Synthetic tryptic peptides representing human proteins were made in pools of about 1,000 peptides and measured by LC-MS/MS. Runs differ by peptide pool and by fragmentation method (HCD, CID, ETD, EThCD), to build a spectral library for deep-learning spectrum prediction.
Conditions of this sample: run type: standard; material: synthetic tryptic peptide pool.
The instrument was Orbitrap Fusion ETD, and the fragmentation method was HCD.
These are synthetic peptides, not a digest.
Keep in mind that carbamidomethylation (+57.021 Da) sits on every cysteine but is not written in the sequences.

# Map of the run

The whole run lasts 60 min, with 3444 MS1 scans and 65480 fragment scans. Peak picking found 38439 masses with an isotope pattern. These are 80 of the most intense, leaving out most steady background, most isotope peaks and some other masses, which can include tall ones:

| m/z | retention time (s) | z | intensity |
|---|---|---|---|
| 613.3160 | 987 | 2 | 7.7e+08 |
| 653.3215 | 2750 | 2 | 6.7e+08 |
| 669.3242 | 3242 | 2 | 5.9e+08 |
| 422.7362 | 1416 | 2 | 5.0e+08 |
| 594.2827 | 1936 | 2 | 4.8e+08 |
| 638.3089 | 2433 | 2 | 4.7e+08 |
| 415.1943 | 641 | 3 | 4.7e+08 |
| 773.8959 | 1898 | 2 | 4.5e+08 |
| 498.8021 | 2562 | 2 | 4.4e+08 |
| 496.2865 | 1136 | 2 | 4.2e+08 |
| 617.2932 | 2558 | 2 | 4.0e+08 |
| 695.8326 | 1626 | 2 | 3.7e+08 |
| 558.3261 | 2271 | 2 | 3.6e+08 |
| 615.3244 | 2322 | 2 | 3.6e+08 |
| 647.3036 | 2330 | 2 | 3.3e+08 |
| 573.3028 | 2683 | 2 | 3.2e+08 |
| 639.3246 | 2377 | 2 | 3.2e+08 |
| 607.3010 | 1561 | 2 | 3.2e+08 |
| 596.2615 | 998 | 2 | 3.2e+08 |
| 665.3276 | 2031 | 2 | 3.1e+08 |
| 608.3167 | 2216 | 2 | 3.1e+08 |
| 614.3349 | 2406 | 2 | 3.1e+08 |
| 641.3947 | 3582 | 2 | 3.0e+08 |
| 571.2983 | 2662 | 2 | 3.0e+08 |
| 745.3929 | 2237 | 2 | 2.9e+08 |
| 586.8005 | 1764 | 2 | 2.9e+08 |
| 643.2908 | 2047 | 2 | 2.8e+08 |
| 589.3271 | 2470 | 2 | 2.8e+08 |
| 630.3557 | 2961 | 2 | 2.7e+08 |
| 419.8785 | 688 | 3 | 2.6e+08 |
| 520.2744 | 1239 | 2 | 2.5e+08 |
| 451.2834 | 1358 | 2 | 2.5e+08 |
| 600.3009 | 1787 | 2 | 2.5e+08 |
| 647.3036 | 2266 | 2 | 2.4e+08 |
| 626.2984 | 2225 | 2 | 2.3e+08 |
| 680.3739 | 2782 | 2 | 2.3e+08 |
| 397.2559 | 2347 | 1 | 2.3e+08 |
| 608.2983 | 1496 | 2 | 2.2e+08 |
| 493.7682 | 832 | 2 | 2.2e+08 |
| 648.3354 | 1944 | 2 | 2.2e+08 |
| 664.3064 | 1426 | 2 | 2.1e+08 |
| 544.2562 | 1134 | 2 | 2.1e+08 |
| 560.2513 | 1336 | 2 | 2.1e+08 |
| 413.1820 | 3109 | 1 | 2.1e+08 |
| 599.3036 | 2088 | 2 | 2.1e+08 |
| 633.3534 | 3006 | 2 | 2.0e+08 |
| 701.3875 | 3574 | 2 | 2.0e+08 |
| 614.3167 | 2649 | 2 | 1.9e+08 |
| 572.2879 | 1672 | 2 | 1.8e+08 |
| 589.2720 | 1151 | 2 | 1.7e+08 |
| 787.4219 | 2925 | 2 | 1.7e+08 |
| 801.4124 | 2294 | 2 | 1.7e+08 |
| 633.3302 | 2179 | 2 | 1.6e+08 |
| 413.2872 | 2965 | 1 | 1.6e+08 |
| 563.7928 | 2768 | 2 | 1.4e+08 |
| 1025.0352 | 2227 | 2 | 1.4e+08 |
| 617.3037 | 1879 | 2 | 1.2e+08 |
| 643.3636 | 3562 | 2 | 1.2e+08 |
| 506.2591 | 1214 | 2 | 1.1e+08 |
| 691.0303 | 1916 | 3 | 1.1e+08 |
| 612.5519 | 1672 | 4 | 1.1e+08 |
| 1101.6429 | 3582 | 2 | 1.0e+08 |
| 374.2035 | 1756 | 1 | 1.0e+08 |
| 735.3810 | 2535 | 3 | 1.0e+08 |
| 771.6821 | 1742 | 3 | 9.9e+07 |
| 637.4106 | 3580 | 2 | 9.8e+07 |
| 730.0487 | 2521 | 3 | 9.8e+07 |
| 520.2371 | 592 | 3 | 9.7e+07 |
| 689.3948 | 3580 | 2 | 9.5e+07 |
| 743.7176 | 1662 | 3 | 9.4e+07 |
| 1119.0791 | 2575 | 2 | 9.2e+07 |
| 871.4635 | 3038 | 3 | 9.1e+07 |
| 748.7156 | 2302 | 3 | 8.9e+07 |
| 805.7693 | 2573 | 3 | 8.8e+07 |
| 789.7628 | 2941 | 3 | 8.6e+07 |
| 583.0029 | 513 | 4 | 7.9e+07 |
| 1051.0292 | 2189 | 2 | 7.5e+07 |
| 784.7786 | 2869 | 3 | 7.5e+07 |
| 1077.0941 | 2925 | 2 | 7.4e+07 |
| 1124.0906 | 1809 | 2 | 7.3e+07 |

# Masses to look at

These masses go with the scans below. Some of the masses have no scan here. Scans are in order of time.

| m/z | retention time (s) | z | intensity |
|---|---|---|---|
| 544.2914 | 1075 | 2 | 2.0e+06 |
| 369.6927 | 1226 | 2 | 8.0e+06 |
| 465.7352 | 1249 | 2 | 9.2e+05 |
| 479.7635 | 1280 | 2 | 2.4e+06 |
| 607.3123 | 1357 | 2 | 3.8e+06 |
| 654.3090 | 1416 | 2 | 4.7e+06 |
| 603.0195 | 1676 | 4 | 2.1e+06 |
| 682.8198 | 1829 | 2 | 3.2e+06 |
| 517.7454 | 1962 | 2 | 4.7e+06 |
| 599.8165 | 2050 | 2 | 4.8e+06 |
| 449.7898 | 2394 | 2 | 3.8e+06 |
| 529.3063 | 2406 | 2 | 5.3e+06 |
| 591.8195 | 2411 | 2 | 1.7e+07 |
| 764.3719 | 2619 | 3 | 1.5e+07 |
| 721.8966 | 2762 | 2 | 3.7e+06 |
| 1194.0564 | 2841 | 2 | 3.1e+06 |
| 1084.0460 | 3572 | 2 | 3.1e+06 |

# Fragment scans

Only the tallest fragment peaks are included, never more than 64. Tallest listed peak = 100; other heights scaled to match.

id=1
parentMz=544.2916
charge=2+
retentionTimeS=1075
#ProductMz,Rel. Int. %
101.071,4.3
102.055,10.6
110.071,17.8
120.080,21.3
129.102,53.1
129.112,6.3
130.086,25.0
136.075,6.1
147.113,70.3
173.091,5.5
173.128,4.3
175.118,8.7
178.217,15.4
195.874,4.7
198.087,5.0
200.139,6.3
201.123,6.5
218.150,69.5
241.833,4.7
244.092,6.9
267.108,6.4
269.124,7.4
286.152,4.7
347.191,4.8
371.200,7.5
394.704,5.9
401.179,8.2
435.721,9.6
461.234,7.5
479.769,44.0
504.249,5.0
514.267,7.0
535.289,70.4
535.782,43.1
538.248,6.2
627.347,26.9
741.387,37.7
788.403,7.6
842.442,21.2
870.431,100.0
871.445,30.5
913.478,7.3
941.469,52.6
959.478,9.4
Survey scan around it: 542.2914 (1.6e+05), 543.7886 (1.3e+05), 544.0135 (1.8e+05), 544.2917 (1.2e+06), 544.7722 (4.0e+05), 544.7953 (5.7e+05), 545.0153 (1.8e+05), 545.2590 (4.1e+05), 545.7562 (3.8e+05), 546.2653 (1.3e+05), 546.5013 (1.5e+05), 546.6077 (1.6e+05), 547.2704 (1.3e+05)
Peak identities: y1 +K = 147.113, y2 +A = 218.150, y3 +E = 347.191, y4 +N = 461.234, y8^2+ = 479.769, b2 +ER = 286.152, b3 +D = 401.179, b4 +L = 514.267, b5 +I = 627.347, b6 +N = 741.387, b6^2+ = 371.200, b7 +E = 870.431, b7^2+ = 435.721, b8 +A = 941.469, y1-H2O = 129.102, y1-NH3 = 130.086, y2-H2O = 200.139, y2-NH3 = 201.123, b2-NH3 = 269.124, a1 = 102.055, a7 = 842.442, a8 = 913.478, parent-H2O^2+ = 535.289, parent-NH3^2+ = 535.782, int. NE = 244.092, immonium R = 129.112, b7 iso1 = 871.445
Rank 1: ERDLINEAK
Confidence: 0.99
Alternative assignments: none found

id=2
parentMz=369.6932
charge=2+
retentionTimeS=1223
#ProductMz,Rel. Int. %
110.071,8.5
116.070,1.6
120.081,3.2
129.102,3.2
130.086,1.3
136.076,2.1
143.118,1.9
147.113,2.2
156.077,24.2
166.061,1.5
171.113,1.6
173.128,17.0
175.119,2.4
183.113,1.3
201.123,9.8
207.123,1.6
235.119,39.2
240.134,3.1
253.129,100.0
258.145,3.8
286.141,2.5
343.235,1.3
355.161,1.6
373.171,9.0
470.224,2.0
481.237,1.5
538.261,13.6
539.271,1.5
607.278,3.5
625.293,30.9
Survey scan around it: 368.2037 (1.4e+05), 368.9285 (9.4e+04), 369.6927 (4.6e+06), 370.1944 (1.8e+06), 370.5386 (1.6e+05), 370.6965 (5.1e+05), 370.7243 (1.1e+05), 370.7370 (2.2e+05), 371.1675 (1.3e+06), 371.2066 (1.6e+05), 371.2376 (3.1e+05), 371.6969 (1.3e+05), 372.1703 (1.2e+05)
Peak identities: y1 +H = 156.077, y2 +P = 253.129, y4 +LD = 481.237, y5 +G = 538.261, y6 +S = 625.293, b2 +IS = 201.123, b3 +G = 258.145, y2-H2O = 235.119, y6-H2O = 607.278, b2-H2O = 183.113, b3-H2O = 240.134, a2 = 173.128, int. GL-CO = 143.118, int. GL = 171.113, int. GLD = 286.141, int. SGLD = 373.171, immonium H = 110.071, y5 iso1 = 539.271
Rank 1: ISGLDPH
Confidence: 0.98
Alternative assignments: none found

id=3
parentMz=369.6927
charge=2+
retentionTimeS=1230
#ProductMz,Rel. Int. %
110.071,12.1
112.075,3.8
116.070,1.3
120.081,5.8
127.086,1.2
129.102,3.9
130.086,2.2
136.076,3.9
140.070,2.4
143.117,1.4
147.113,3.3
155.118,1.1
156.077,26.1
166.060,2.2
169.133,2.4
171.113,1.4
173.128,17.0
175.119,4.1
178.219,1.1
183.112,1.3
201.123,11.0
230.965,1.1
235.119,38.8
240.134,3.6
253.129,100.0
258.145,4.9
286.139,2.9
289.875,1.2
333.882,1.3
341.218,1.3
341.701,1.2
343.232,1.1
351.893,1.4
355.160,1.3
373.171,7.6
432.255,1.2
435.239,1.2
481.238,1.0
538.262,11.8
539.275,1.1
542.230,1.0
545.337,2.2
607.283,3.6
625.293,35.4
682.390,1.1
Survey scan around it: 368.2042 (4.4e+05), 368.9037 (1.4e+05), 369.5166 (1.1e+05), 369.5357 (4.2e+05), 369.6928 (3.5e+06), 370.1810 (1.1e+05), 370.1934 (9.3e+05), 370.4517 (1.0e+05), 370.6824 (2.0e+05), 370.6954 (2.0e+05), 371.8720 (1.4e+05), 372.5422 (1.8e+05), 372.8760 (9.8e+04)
The same precursor as scan 2 and at about the same time. The peaks in common include scan 2's b2, b3, y1, y2, y4, y5 and y6.
Peak identities: y1 +H = 156.077, y2 +P = 253.129, y4 +LD = 481.238, y5 +G = 538.262, y6 +S = 625.293, b2 +IS = 201.123, b3 +G = 258.145, y2-H2O = 235.119, y6-H2O = 607.283, b2-H2O = 183.112, b3-H2O = 240.134, a2 = 173.128, int. GL-CO = 143.117, int. GL = 171.113, int. GLD = 286.139, int. SGLD = 373.171, immonium H = 110.071
Rank 1: ISGLDPH
Confidence: 0.98
Alternative assignments: none found

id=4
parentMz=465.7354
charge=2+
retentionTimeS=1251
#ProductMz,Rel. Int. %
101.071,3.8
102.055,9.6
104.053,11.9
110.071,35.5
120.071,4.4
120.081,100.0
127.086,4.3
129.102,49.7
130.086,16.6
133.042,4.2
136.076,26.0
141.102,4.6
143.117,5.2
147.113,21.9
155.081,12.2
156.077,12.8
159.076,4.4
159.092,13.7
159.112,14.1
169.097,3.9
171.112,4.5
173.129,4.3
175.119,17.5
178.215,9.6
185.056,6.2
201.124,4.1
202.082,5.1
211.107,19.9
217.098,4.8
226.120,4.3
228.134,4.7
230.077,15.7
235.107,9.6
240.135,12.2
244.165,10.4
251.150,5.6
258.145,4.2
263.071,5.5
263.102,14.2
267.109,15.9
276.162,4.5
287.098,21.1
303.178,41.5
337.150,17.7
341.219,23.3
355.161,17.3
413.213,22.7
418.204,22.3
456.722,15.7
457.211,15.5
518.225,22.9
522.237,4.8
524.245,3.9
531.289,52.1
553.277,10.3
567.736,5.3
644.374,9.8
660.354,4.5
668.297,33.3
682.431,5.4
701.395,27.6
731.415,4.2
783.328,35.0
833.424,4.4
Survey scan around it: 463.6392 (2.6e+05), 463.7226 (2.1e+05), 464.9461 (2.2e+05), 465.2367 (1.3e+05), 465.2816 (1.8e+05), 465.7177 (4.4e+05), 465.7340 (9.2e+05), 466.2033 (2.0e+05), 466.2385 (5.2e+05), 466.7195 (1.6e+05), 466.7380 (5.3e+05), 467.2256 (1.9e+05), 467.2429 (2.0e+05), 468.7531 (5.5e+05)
Peak identities: y1 +R = 175.119, y2 +Q = 303.178, y3 +D = 418.204, y4 +I = 531.289, y5 +L = 644.374, y6 +G = 701.395, b2 +DN = 230.077, b3 +G = 287.098, a2 = 202.082, immonium Q = 101.071
Rank 1: DNGLIDQR
Confidence: 0.99
Alternative assignments: none found

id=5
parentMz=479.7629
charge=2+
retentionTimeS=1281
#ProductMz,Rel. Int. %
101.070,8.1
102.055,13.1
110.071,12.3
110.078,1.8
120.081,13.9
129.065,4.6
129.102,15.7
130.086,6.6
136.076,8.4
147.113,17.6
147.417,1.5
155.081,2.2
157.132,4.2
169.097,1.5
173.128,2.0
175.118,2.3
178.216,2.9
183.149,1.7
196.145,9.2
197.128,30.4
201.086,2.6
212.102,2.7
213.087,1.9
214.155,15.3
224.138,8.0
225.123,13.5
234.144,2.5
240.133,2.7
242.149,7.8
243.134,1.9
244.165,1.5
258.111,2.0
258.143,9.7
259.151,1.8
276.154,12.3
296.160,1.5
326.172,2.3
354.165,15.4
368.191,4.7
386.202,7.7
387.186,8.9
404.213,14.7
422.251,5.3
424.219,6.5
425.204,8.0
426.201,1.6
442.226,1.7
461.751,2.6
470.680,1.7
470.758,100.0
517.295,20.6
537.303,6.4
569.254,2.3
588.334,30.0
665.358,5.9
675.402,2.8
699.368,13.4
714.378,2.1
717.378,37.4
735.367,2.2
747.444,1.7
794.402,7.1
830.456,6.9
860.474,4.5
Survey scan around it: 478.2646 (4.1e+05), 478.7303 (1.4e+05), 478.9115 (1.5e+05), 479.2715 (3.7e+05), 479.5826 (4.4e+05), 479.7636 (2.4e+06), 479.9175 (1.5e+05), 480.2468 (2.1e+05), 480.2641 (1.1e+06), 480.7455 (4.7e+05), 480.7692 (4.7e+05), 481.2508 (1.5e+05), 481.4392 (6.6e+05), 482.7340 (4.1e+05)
Peak identities: y1 +K = 147.113, y2 +E = 276.154, y3 +Q = 404.213, y4 +L = 517.295, y4^2+ = 259.151, y5 +A = 588.334, y6 +E = 717.378, y7 +L = 830.456, b2 +QL = 242.149, b4 +EA = 442.226, y1-H2O = 129.102, y1-NH3 = 130.086, y2-H2O = 258.143, y3-H2O = 386.202, y3-NH3 = 387.186, y6-H2O = 699.368, b2-H2O = 224.138, b2-NH3 = 225.123, b3-NH3 = 354.165, b4-H2O = 424.219, b4-NH3 = 425.204, b5-H2O = 537.303, b6-H2O = 665.358, b7-H2O = 794.402, a1 = 101.070, a2 = 214.155, parent-H2O^2+ = 470.758, int. EA = 201.086, int. LE = 243.134, int. QE = 258.111, immonium E = 102.055, b4-NH3 iso1 = 426.201
Rank 1: QLEALQEK
Confidence: 0.99
Alternative assignments: none found

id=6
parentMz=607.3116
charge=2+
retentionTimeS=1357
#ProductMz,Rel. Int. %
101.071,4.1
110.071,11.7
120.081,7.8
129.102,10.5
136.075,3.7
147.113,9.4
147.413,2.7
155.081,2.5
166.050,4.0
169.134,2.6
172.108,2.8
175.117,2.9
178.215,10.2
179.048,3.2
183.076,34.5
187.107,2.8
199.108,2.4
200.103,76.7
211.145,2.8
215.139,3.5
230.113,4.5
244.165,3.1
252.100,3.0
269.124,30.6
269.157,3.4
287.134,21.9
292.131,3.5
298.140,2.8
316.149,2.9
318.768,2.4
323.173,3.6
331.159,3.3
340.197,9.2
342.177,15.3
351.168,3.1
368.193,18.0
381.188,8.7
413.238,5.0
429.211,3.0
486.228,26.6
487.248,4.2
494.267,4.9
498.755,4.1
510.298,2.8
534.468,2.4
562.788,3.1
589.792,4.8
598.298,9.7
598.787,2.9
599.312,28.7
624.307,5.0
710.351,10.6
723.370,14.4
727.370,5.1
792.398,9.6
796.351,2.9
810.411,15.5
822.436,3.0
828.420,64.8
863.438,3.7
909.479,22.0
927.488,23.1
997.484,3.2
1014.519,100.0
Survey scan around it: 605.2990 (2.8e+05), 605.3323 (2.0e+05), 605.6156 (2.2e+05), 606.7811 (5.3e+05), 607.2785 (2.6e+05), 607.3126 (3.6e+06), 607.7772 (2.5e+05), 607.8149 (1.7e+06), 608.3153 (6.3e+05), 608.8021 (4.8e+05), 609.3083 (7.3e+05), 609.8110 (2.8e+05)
Peak identities: y3 +HVS = 342.177, y4 +S = 429.211, y5 +G = 486.228, y6 +L = 599.312, y7 +Q = 727.370, y8 +T = 828.420, y9 +V = 927.488, y10 +S = 1014.519, b2 +AQ = 200.103, b3 +S = 287.134, b5 +VT = 487.248, y2-H2O = 187.107, y7-NH3 = 710.351, y8-H2O = 810.411, y9-H2O = 909.479, y10-NH3 = 997.484, y10-H2O^2+ = 498.755, y11-H2O^2+ = 562.788, b2-NH3 = 183.076, b3-H2O = 269.124, b4-H2O = 368.193, a2 = 172.108, int. TQ = 230.113, int. GSHV = 381.188, immonium Q = 101.071, immonium H = 110.071
Rank 1: AQSVTQLGSHVS
Confidence: 0.99
Alternative assignments: none found

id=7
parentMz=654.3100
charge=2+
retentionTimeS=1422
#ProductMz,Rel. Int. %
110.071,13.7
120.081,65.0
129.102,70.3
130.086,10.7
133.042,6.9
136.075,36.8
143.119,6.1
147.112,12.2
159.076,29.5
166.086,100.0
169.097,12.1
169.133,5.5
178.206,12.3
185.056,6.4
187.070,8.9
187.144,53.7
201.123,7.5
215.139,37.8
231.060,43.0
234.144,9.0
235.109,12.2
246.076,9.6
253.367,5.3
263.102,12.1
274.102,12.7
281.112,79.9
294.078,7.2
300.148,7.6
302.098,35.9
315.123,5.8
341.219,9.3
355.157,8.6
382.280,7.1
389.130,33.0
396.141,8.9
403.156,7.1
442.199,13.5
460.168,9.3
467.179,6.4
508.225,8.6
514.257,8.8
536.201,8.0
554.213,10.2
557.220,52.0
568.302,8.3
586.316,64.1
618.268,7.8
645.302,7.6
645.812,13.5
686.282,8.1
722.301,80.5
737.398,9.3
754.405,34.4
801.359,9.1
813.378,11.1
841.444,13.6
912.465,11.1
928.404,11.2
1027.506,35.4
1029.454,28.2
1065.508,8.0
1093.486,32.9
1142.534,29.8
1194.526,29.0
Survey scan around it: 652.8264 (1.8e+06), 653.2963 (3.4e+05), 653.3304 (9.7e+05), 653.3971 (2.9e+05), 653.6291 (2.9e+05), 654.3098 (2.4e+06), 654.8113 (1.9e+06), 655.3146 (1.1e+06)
Peak identities: y1 +F = 166.086, y2 +D = 281.112, y3 +D = 396.141, y4 +A = 467.179, y5 +S = 554.213, y7 +PA = 722.301, y10 +KNE = 1093.486, y11 +T = 1194.526, b2 +IT = 215.139, b5 +KNE = 586.316, b7 +PA = 754.405, b8 +S = 841.444, b9 +A = 912.465, b10 +D = 1027.506, b10^2+ = 514.257, b11 +D = 1142.534, y2-H2O = 263.102, y5-H2O = 536.201, b5-H2O = 568.302, a2 = 187.144, parent-H2O^2+ = 645.302, int. AS = 159.076, int. PA = 169.097, int. AD = 187.070, int. DD = 231.060, int. SAD = 274.102, int. ADD = 302.098, int. SADD = 389.130, int. PASAD = 442.199, int. PASADD = 557.220, immonium F = 120.081
Rank 1: ITKNEPASADDF
Confidence: 0.99
Alternative assignments: none found

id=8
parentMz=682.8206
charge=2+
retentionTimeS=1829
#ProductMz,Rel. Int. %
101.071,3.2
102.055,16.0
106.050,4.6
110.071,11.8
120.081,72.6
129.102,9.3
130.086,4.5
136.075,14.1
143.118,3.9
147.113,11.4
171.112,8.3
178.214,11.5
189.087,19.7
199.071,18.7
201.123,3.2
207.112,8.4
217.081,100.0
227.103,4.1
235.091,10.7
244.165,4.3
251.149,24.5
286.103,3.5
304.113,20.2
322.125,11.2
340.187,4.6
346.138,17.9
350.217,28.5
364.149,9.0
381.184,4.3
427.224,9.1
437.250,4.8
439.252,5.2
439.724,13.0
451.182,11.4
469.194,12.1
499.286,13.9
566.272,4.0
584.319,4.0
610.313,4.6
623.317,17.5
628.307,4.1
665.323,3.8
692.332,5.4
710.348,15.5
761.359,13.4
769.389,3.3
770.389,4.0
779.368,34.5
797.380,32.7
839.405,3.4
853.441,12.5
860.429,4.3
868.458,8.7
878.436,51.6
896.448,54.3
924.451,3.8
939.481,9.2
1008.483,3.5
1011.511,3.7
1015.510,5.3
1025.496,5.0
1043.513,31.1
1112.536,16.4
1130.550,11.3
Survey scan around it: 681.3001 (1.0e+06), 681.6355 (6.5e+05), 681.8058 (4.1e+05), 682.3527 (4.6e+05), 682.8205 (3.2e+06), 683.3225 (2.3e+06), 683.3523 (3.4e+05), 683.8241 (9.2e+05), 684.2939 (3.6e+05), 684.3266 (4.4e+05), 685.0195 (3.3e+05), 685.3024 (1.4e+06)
Peak identities: y1 +S = 106.050, y2 +E = 235.091, y3 +S = 322.125, y4 +F = 469.194, b2 +LH = 251.149, b3 +V = 350.217, b4 +S = 437.250, b6 +GE = 623.317, b7 +S = 710.348, b8 +S = 797.380, b9 +V = 896.448, b10 +F = 1043.513, b11 +S = 1130.550, y2-H2O = 217.081, y3-H2O = 304.113, y4-H2O = 451.182, b7-H2O = 692.332, b8-H2O = 779.368, b9-H2O = 878.436, b9-H2O^2+ = 439.724, b10-H2O = 1025.496, b11-H2O = 1112.536, a8 = 769.389, a9 = 868.458, a10 = 1015.510, int. FSE-H2O = 346.138, int. FSE = 364.149, int. HVSG = 381.184, immonium E = 102.055, immonium H = 110.071, immonium F = 120.081
Rank 1: LHVSGESSVFSES
Confidence: 0.99
Alternative assignments: none found

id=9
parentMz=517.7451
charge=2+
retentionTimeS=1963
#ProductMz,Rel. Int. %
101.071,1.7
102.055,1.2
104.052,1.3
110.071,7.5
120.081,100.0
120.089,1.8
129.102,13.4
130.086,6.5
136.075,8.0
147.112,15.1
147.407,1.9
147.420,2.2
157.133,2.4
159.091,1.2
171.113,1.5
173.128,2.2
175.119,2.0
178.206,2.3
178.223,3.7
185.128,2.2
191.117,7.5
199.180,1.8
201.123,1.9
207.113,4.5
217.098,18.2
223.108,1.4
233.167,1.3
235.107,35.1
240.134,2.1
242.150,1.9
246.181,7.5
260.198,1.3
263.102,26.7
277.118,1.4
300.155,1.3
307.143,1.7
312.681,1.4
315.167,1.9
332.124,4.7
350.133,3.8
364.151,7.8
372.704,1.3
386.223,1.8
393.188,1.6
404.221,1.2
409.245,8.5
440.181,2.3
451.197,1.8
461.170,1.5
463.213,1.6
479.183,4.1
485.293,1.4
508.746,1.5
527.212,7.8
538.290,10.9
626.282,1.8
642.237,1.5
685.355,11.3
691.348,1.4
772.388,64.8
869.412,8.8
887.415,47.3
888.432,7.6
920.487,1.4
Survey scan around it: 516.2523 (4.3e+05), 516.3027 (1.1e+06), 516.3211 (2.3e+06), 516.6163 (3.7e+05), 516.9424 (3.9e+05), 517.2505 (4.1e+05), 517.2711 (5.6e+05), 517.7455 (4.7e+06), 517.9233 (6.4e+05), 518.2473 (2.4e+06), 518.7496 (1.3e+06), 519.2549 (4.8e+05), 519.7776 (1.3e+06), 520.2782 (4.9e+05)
Peak identities: y1 +K = 147.112, y2 +V = 246.181, y3 +Y = 409.245, y4 +E = 538.290, y5 +F = 685.355, y6 +S = 772.388, y7 +D = 887.415, b2 +FD = 263.102, b3 +S = 350.133, y1-H2O = 129.102, y1-NH3 = 130.086, y7-H2O = 869.412, b3-H2O = 332.124, a2 = 235.107, int. FE = 277.118, int. SFE = 364.151, int. FEY = 440.181, int. DSFE = 479.183, int. SFEY = 527.212, immonium E = 102.055, immonium F = 120.081, immonium Y = 136.075, y7 iso1 = 888.432
Rank 1: FDSFEYVK
Confidence: 0.99
Alternative assignments: none found

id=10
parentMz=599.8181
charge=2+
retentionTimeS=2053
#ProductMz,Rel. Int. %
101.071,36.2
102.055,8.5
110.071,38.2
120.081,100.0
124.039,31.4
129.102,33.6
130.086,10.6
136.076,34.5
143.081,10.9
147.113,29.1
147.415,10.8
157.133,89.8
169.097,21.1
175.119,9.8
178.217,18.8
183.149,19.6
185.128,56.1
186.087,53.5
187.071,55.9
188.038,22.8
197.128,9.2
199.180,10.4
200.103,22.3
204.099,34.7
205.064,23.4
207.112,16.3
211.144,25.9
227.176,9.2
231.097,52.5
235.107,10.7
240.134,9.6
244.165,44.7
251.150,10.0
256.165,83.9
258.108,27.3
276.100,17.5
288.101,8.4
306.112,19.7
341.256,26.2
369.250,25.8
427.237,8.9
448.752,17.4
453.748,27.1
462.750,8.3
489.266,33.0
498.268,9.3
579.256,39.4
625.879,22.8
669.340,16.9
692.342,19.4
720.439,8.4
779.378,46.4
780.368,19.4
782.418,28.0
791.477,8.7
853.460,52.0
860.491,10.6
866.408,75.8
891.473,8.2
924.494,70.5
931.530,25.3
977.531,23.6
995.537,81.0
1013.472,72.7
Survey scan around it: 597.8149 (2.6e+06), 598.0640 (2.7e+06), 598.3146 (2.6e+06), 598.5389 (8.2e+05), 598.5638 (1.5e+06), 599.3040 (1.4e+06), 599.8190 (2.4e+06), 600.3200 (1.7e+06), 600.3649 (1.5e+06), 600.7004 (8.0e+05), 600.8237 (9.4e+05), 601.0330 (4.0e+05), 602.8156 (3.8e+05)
Peak identities: y2 +QG = 204.099, b2 +GM(+15.99) = 205.064, b3 +T = 306.112, b6 +LLH = 669.340, b7 +L = 782.418, b8 +A = 853.460, b8^2+ = 427.237, b9 +A = 924.494, b9^2+ = 462.750, b10 +A = 995.537, b10^2+ = 498.268, y2-H2O = 186.087, y2-NH3 = 187.071, y3-NH3 = 258.108, b3-H2O = 288.101, b9-CH4SO = 860.491, b9-H2O^2+ = 453.748, b10-CH4SO = 931.530, b10-H2O = 977.531, b10-H2O^2+ = 489.266, int. LAA = 256.165, immonium Q = 101.071, immonium H = 110.071
Rank 1: GM(+15.99)TLLHLAAAQG
Confidence: 0.99
Alternative assignments: none found

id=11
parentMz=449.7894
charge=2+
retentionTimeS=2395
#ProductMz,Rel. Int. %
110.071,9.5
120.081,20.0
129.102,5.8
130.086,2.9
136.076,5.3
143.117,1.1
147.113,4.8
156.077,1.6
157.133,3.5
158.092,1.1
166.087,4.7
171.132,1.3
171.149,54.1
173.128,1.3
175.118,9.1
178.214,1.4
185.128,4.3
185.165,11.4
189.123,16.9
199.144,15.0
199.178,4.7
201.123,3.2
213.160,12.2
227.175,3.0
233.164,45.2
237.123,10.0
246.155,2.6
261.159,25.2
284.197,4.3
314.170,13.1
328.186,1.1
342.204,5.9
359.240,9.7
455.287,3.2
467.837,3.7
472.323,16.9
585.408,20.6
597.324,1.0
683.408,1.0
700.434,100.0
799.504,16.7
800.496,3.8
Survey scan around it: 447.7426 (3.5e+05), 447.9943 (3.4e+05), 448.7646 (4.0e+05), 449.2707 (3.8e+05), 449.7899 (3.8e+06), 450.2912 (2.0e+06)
Peak identities: y1 +R = 175.118, y2 +A = 246.155, y3 +L = 359.240, y4 +L = 472.323, y5 +L = 585.408, y6 +D = 700.434, y7 +V = 799.504, b2 +VV = 199.144, b3 +D = 314.170, y1-NH3 = 158.092, y6-NH3 = 683.408, a2 = 171.149, int. LA-CO = 157.133, int. LA = 185.128, int. LL-CO = 199.178, int. LL = 227.175, int. VDL = 328.186, int. DLL = 342.204, int. DLLL = 455.287, y7 iso1 = 800.496
Rank 1: VVDLLLAR
Confidence: 0.99
Alternative assignments: none found

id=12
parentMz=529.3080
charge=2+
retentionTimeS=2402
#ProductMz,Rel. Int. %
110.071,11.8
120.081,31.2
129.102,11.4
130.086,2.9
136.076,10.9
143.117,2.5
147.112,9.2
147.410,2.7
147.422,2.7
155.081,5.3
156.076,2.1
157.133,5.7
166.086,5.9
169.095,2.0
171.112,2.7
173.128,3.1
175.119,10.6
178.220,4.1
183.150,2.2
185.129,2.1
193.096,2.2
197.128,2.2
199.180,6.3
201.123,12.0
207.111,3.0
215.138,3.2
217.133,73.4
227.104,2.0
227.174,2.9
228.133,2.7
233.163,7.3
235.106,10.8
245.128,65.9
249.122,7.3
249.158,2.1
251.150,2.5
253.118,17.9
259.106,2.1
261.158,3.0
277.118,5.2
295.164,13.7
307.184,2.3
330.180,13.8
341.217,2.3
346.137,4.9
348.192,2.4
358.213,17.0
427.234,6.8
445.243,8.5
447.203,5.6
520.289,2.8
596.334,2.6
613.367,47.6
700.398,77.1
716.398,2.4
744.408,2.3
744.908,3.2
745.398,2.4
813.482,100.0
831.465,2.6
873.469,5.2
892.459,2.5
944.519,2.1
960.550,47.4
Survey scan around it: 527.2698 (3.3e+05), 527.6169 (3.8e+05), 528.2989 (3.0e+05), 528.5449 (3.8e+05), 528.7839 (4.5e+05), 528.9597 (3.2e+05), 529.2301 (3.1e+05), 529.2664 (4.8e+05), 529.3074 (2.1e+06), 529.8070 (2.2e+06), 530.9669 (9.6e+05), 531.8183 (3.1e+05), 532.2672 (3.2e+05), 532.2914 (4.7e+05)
Peak identities: y1 +R = 175.119, y5 = 613.367, y5^2+ = 307.184, y6 +S = 700.398, y7 +L = 813.482, y8 +F = 960.550, b2 +PF = 245.128, b3 +L = 358.213, b4 +S = 445.243, y5-NH3 = 596.334, b4-H2O = 427.234, a2 = 217.133, int. LS-CO = 173.128, int. LS = 201.123, int. PE = 227.104, int. FL-CO = 233.163, int. FL = 261.158, int. FLS-H2O = 330.180, int. FLS = 348.192, immonium F = 120.081
Rank 1: PFLSPEVLR
Confidence: 0.99
Alternative assignments: none found

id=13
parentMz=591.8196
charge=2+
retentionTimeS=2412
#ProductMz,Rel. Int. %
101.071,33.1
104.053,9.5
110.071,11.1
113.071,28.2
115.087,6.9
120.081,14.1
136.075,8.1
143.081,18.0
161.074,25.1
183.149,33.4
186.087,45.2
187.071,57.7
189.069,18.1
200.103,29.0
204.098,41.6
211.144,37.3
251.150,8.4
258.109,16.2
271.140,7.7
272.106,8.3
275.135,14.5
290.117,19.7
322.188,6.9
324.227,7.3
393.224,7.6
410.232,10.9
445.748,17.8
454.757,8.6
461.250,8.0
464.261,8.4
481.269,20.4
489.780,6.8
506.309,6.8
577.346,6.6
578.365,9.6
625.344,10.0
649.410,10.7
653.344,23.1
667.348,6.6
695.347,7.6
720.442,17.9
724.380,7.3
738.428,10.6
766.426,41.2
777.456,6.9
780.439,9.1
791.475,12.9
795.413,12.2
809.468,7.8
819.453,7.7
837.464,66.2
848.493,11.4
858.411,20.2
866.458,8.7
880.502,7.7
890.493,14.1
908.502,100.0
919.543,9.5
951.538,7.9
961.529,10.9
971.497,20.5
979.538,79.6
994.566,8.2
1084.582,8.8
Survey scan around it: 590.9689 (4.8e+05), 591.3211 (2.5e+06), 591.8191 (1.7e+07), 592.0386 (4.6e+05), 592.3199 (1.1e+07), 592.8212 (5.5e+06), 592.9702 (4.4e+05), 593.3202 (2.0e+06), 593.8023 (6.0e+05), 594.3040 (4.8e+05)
Relative to scan 10, this peptide measures about 16.00 Da lighter. Recurring here: scan 10's y2. Moved by the same mass: that scan's b2 to 189.069, b3 to 290.117, b6 to 653.344, b7 to 766.426, b8 to 837.464.
Peak identities: y2 +QG = 204.098, y3 +A = 275.135, y7 = 667.348, y8 +L = 780.439, y10 +TL = 994.566, b2 +GM = 189.069, b3 +T = 290.117, b6 +LLH = 653.344, b7 +L = 766.426, b8 +A = 837.464, b9 +A = 908.502, b9^2+ = 454.757, b10 +A = 979.538, y2-H2O = 186.087, y2-NH3 = 187.071, y3-NH3 = 258.109, b3-H2O = 272.106, b8-H2O = 819.453, b8-H2O^2+ = 410.232, b9-H2O = 890.493, b9-H2O^2+ = 445.748, b10-H2O = 961.529, b10-H2O^2+ = 481.269, a2 = 161.074, a6 = 625.344, a7 = 738.428, a8 = 809.468, a9 = 880.502, a10 = 951.538, int. AA-CO = 115.087, int. AA = 143.081, int. AQ = 200.103, int. LH = 251.150, int. AAQ = 271.140, int. HLA = 322.188, int. HLAA = 393.224, immonium Q = 101.071, immonium M = 104.053, immonium H = 110.071
Rank 1: GMTLLHLAAAQG
Confidence: 0.99
Alternative assignments: none found

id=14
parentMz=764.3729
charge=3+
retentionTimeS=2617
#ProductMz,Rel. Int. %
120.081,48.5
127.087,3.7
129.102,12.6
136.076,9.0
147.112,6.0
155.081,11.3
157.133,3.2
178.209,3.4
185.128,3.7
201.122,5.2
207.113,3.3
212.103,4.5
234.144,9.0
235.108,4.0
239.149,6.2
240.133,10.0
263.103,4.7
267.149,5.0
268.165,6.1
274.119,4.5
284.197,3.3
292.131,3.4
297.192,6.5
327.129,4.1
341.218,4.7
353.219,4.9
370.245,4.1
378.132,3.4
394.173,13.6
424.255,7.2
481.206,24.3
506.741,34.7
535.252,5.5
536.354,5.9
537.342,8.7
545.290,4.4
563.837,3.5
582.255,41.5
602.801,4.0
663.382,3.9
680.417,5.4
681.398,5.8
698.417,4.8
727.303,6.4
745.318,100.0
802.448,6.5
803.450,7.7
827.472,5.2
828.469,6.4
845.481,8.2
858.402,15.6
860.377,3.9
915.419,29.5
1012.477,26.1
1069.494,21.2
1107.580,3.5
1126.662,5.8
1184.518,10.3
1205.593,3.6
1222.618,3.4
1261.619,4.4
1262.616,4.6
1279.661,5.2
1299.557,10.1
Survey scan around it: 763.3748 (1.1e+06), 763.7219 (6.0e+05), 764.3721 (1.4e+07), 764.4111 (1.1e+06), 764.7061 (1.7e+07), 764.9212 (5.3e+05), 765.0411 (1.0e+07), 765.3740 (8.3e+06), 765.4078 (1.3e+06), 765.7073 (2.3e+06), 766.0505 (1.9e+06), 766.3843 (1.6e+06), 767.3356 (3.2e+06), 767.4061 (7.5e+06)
Peak identities: y1 +K = 147.112, y2 +S = 234.144, y3 +C = 394.173, y4 +S = 481.206, y5 +T = 582.255, y6 +Y = 745.318, y7 +I = 858.402, y8 +G = 915.419, y9 +P = 1012.477, y9^2+ = 506.741, y10 +G = 1069.494, y10^2+ = 535.252, y11 +D = 1184.518, y12 +D = 1299.557, b3 +QKL = 370.245, b7 = 698.417, b8 +F = 845.481, b10 +FD = 1107.580, b11 +D = 1222.618, y1-H2O = 129.102, y6-H2O = 727.303, y16-H2O^2+ = 860.377, b2-H2O = 239.149, b2-NH3 = 240.133, b2-H2O^2+ = 120.081, b3-NH3 = 353.219, b4-NH3 = 424.255, b5-H2O = 536.354, b5-NH3 = 537.342, b6-H2O^2+ = 297.192, b7-H2O = 680.417, b7-NH3 = 681.398, b8-H2O = 827.472, b8-NH3 = 828.469, b10-H2O^2+ = 545.290, b11-NH3 = 1205.593, b11-H2O^2+ = 602.801, b12-H2O = 1261.619, b12-NH3 = 1262.616, int. GP-CO = 127.087, int. GP = 155.081, int. LA-CO = 157.133, int. LA = 185.128, int. SF-CO = 207.113, int. GPG = 212.103, int. SF = 235.108, int. FD = 263.103, int. PGI = 268.165, int. GSF-H2O = 274.119, int. GSF = 292.131, int. DGPG = 327.129, int. FDD = 378.132, immonium Y = 136.076
Rank 1: QKLALGSFFDDGPGIYTSCSK
Confidence: 0.99
Alternative assignments: none found

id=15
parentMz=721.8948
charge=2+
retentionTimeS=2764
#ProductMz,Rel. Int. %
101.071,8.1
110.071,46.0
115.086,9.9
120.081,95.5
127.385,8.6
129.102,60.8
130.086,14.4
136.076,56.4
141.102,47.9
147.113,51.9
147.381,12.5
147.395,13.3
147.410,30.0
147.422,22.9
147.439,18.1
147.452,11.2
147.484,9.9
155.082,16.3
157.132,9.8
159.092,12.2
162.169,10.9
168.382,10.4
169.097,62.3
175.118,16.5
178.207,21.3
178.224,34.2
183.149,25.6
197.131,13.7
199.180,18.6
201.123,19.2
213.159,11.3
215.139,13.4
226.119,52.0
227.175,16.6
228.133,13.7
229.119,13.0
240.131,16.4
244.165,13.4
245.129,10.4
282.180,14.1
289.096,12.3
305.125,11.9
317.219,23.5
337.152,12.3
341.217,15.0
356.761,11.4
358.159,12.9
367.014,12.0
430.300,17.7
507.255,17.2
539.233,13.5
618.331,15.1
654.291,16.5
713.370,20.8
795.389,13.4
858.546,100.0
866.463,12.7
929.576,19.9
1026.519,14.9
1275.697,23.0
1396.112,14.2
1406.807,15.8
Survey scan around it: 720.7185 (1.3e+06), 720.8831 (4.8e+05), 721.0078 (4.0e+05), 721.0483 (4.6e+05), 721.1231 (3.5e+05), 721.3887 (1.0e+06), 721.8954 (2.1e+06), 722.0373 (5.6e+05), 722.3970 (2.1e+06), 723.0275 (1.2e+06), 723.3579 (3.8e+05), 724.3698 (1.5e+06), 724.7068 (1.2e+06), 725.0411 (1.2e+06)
Peak identities: y1 +K = 147.113, y3 +GL = 317.219, y4 +L = 430.300, y8 = 858.546, y9 +A = 929.576, b2 +PA = 169.097, b3 +G = 226.119, b8 = 795.389, y1-H2O = 129.102, y1-NH3 = 130.086, a2 = 141.102, parent-NH3^2+ = 713.370, int. API = 282.180, int. AGC = 289.096, immonium Q = 101.071, immonium F = 120.081
Rank 1: PAGCQAPIAFLGLK
Confidence: 0.99
Alternative assignments: none found

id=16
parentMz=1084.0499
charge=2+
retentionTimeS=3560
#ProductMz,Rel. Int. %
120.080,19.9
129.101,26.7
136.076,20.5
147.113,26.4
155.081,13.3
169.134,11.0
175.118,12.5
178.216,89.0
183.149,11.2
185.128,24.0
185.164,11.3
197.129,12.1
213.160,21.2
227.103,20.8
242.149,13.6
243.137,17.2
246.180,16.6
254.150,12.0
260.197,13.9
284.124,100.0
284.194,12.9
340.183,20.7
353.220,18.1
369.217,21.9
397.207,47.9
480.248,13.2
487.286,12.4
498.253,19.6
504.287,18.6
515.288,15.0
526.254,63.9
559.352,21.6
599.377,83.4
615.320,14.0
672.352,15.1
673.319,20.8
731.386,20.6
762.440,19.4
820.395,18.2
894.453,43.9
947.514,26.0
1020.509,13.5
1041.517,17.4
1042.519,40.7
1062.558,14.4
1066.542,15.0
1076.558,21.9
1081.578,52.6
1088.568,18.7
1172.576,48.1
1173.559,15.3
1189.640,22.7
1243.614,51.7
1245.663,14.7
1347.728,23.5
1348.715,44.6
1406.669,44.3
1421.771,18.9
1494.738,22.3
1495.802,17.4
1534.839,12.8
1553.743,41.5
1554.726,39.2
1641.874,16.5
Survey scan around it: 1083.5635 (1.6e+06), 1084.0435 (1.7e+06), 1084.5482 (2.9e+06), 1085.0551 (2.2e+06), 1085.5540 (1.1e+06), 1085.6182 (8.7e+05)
Peak identities: y1 +K = 147.113, y2 +V = 246.180, y5 +LAE = 559.352, y7 +GD = 731.386, y8 +Y = 894.453, y9 +F = 1041.517, y10 +M = 1172.576, y11 +A = 1243.614, y12 +Y = 1406.669, y13 +F = 1553.743, b2 +LA = 185.128, b3 +V = 284.194, b6 +GSS = 515.288, y1-H2O = 129.101, a6 = 487.286, immonium F = 120.080, immonium Y = 136.076, y13 iso1 = 1554.726
Rank 1: LAVGSSVFYAMFYGDLAEVK
Confidence: 0.90
Alternative assignments: none found

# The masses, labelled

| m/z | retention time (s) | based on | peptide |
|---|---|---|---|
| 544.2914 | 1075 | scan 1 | ERDLINEAK |
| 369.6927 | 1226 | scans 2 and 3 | ISGLDPH |
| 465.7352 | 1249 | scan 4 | DNGLIDQR |
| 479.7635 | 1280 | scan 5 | QLEALQEK |
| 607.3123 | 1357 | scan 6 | AQSVTQLGSHVS |
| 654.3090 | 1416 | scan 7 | ITKNEPASADDF |
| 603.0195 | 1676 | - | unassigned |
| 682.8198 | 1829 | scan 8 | LHVSGESSVFSES |
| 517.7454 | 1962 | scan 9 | FDSFEYVK |
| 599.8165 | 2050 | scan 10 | GM(+15.99)TLLHLAAAQG |
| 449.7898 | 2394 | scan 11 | VVDLLLAR |
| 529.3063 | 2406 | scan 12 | PFLSPEVLR |
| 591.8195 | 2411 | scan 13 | GMTLLHLAAAQG |
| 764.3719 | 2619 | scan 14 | QKLALGSFFDDGPGIYTSCSK |
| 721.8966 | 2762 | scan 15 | PAGCQAPIAFLGLK |
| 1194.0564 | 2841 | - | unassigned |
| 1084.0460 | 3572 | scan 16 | LAVGSSVFYAMFYGDLAEVK |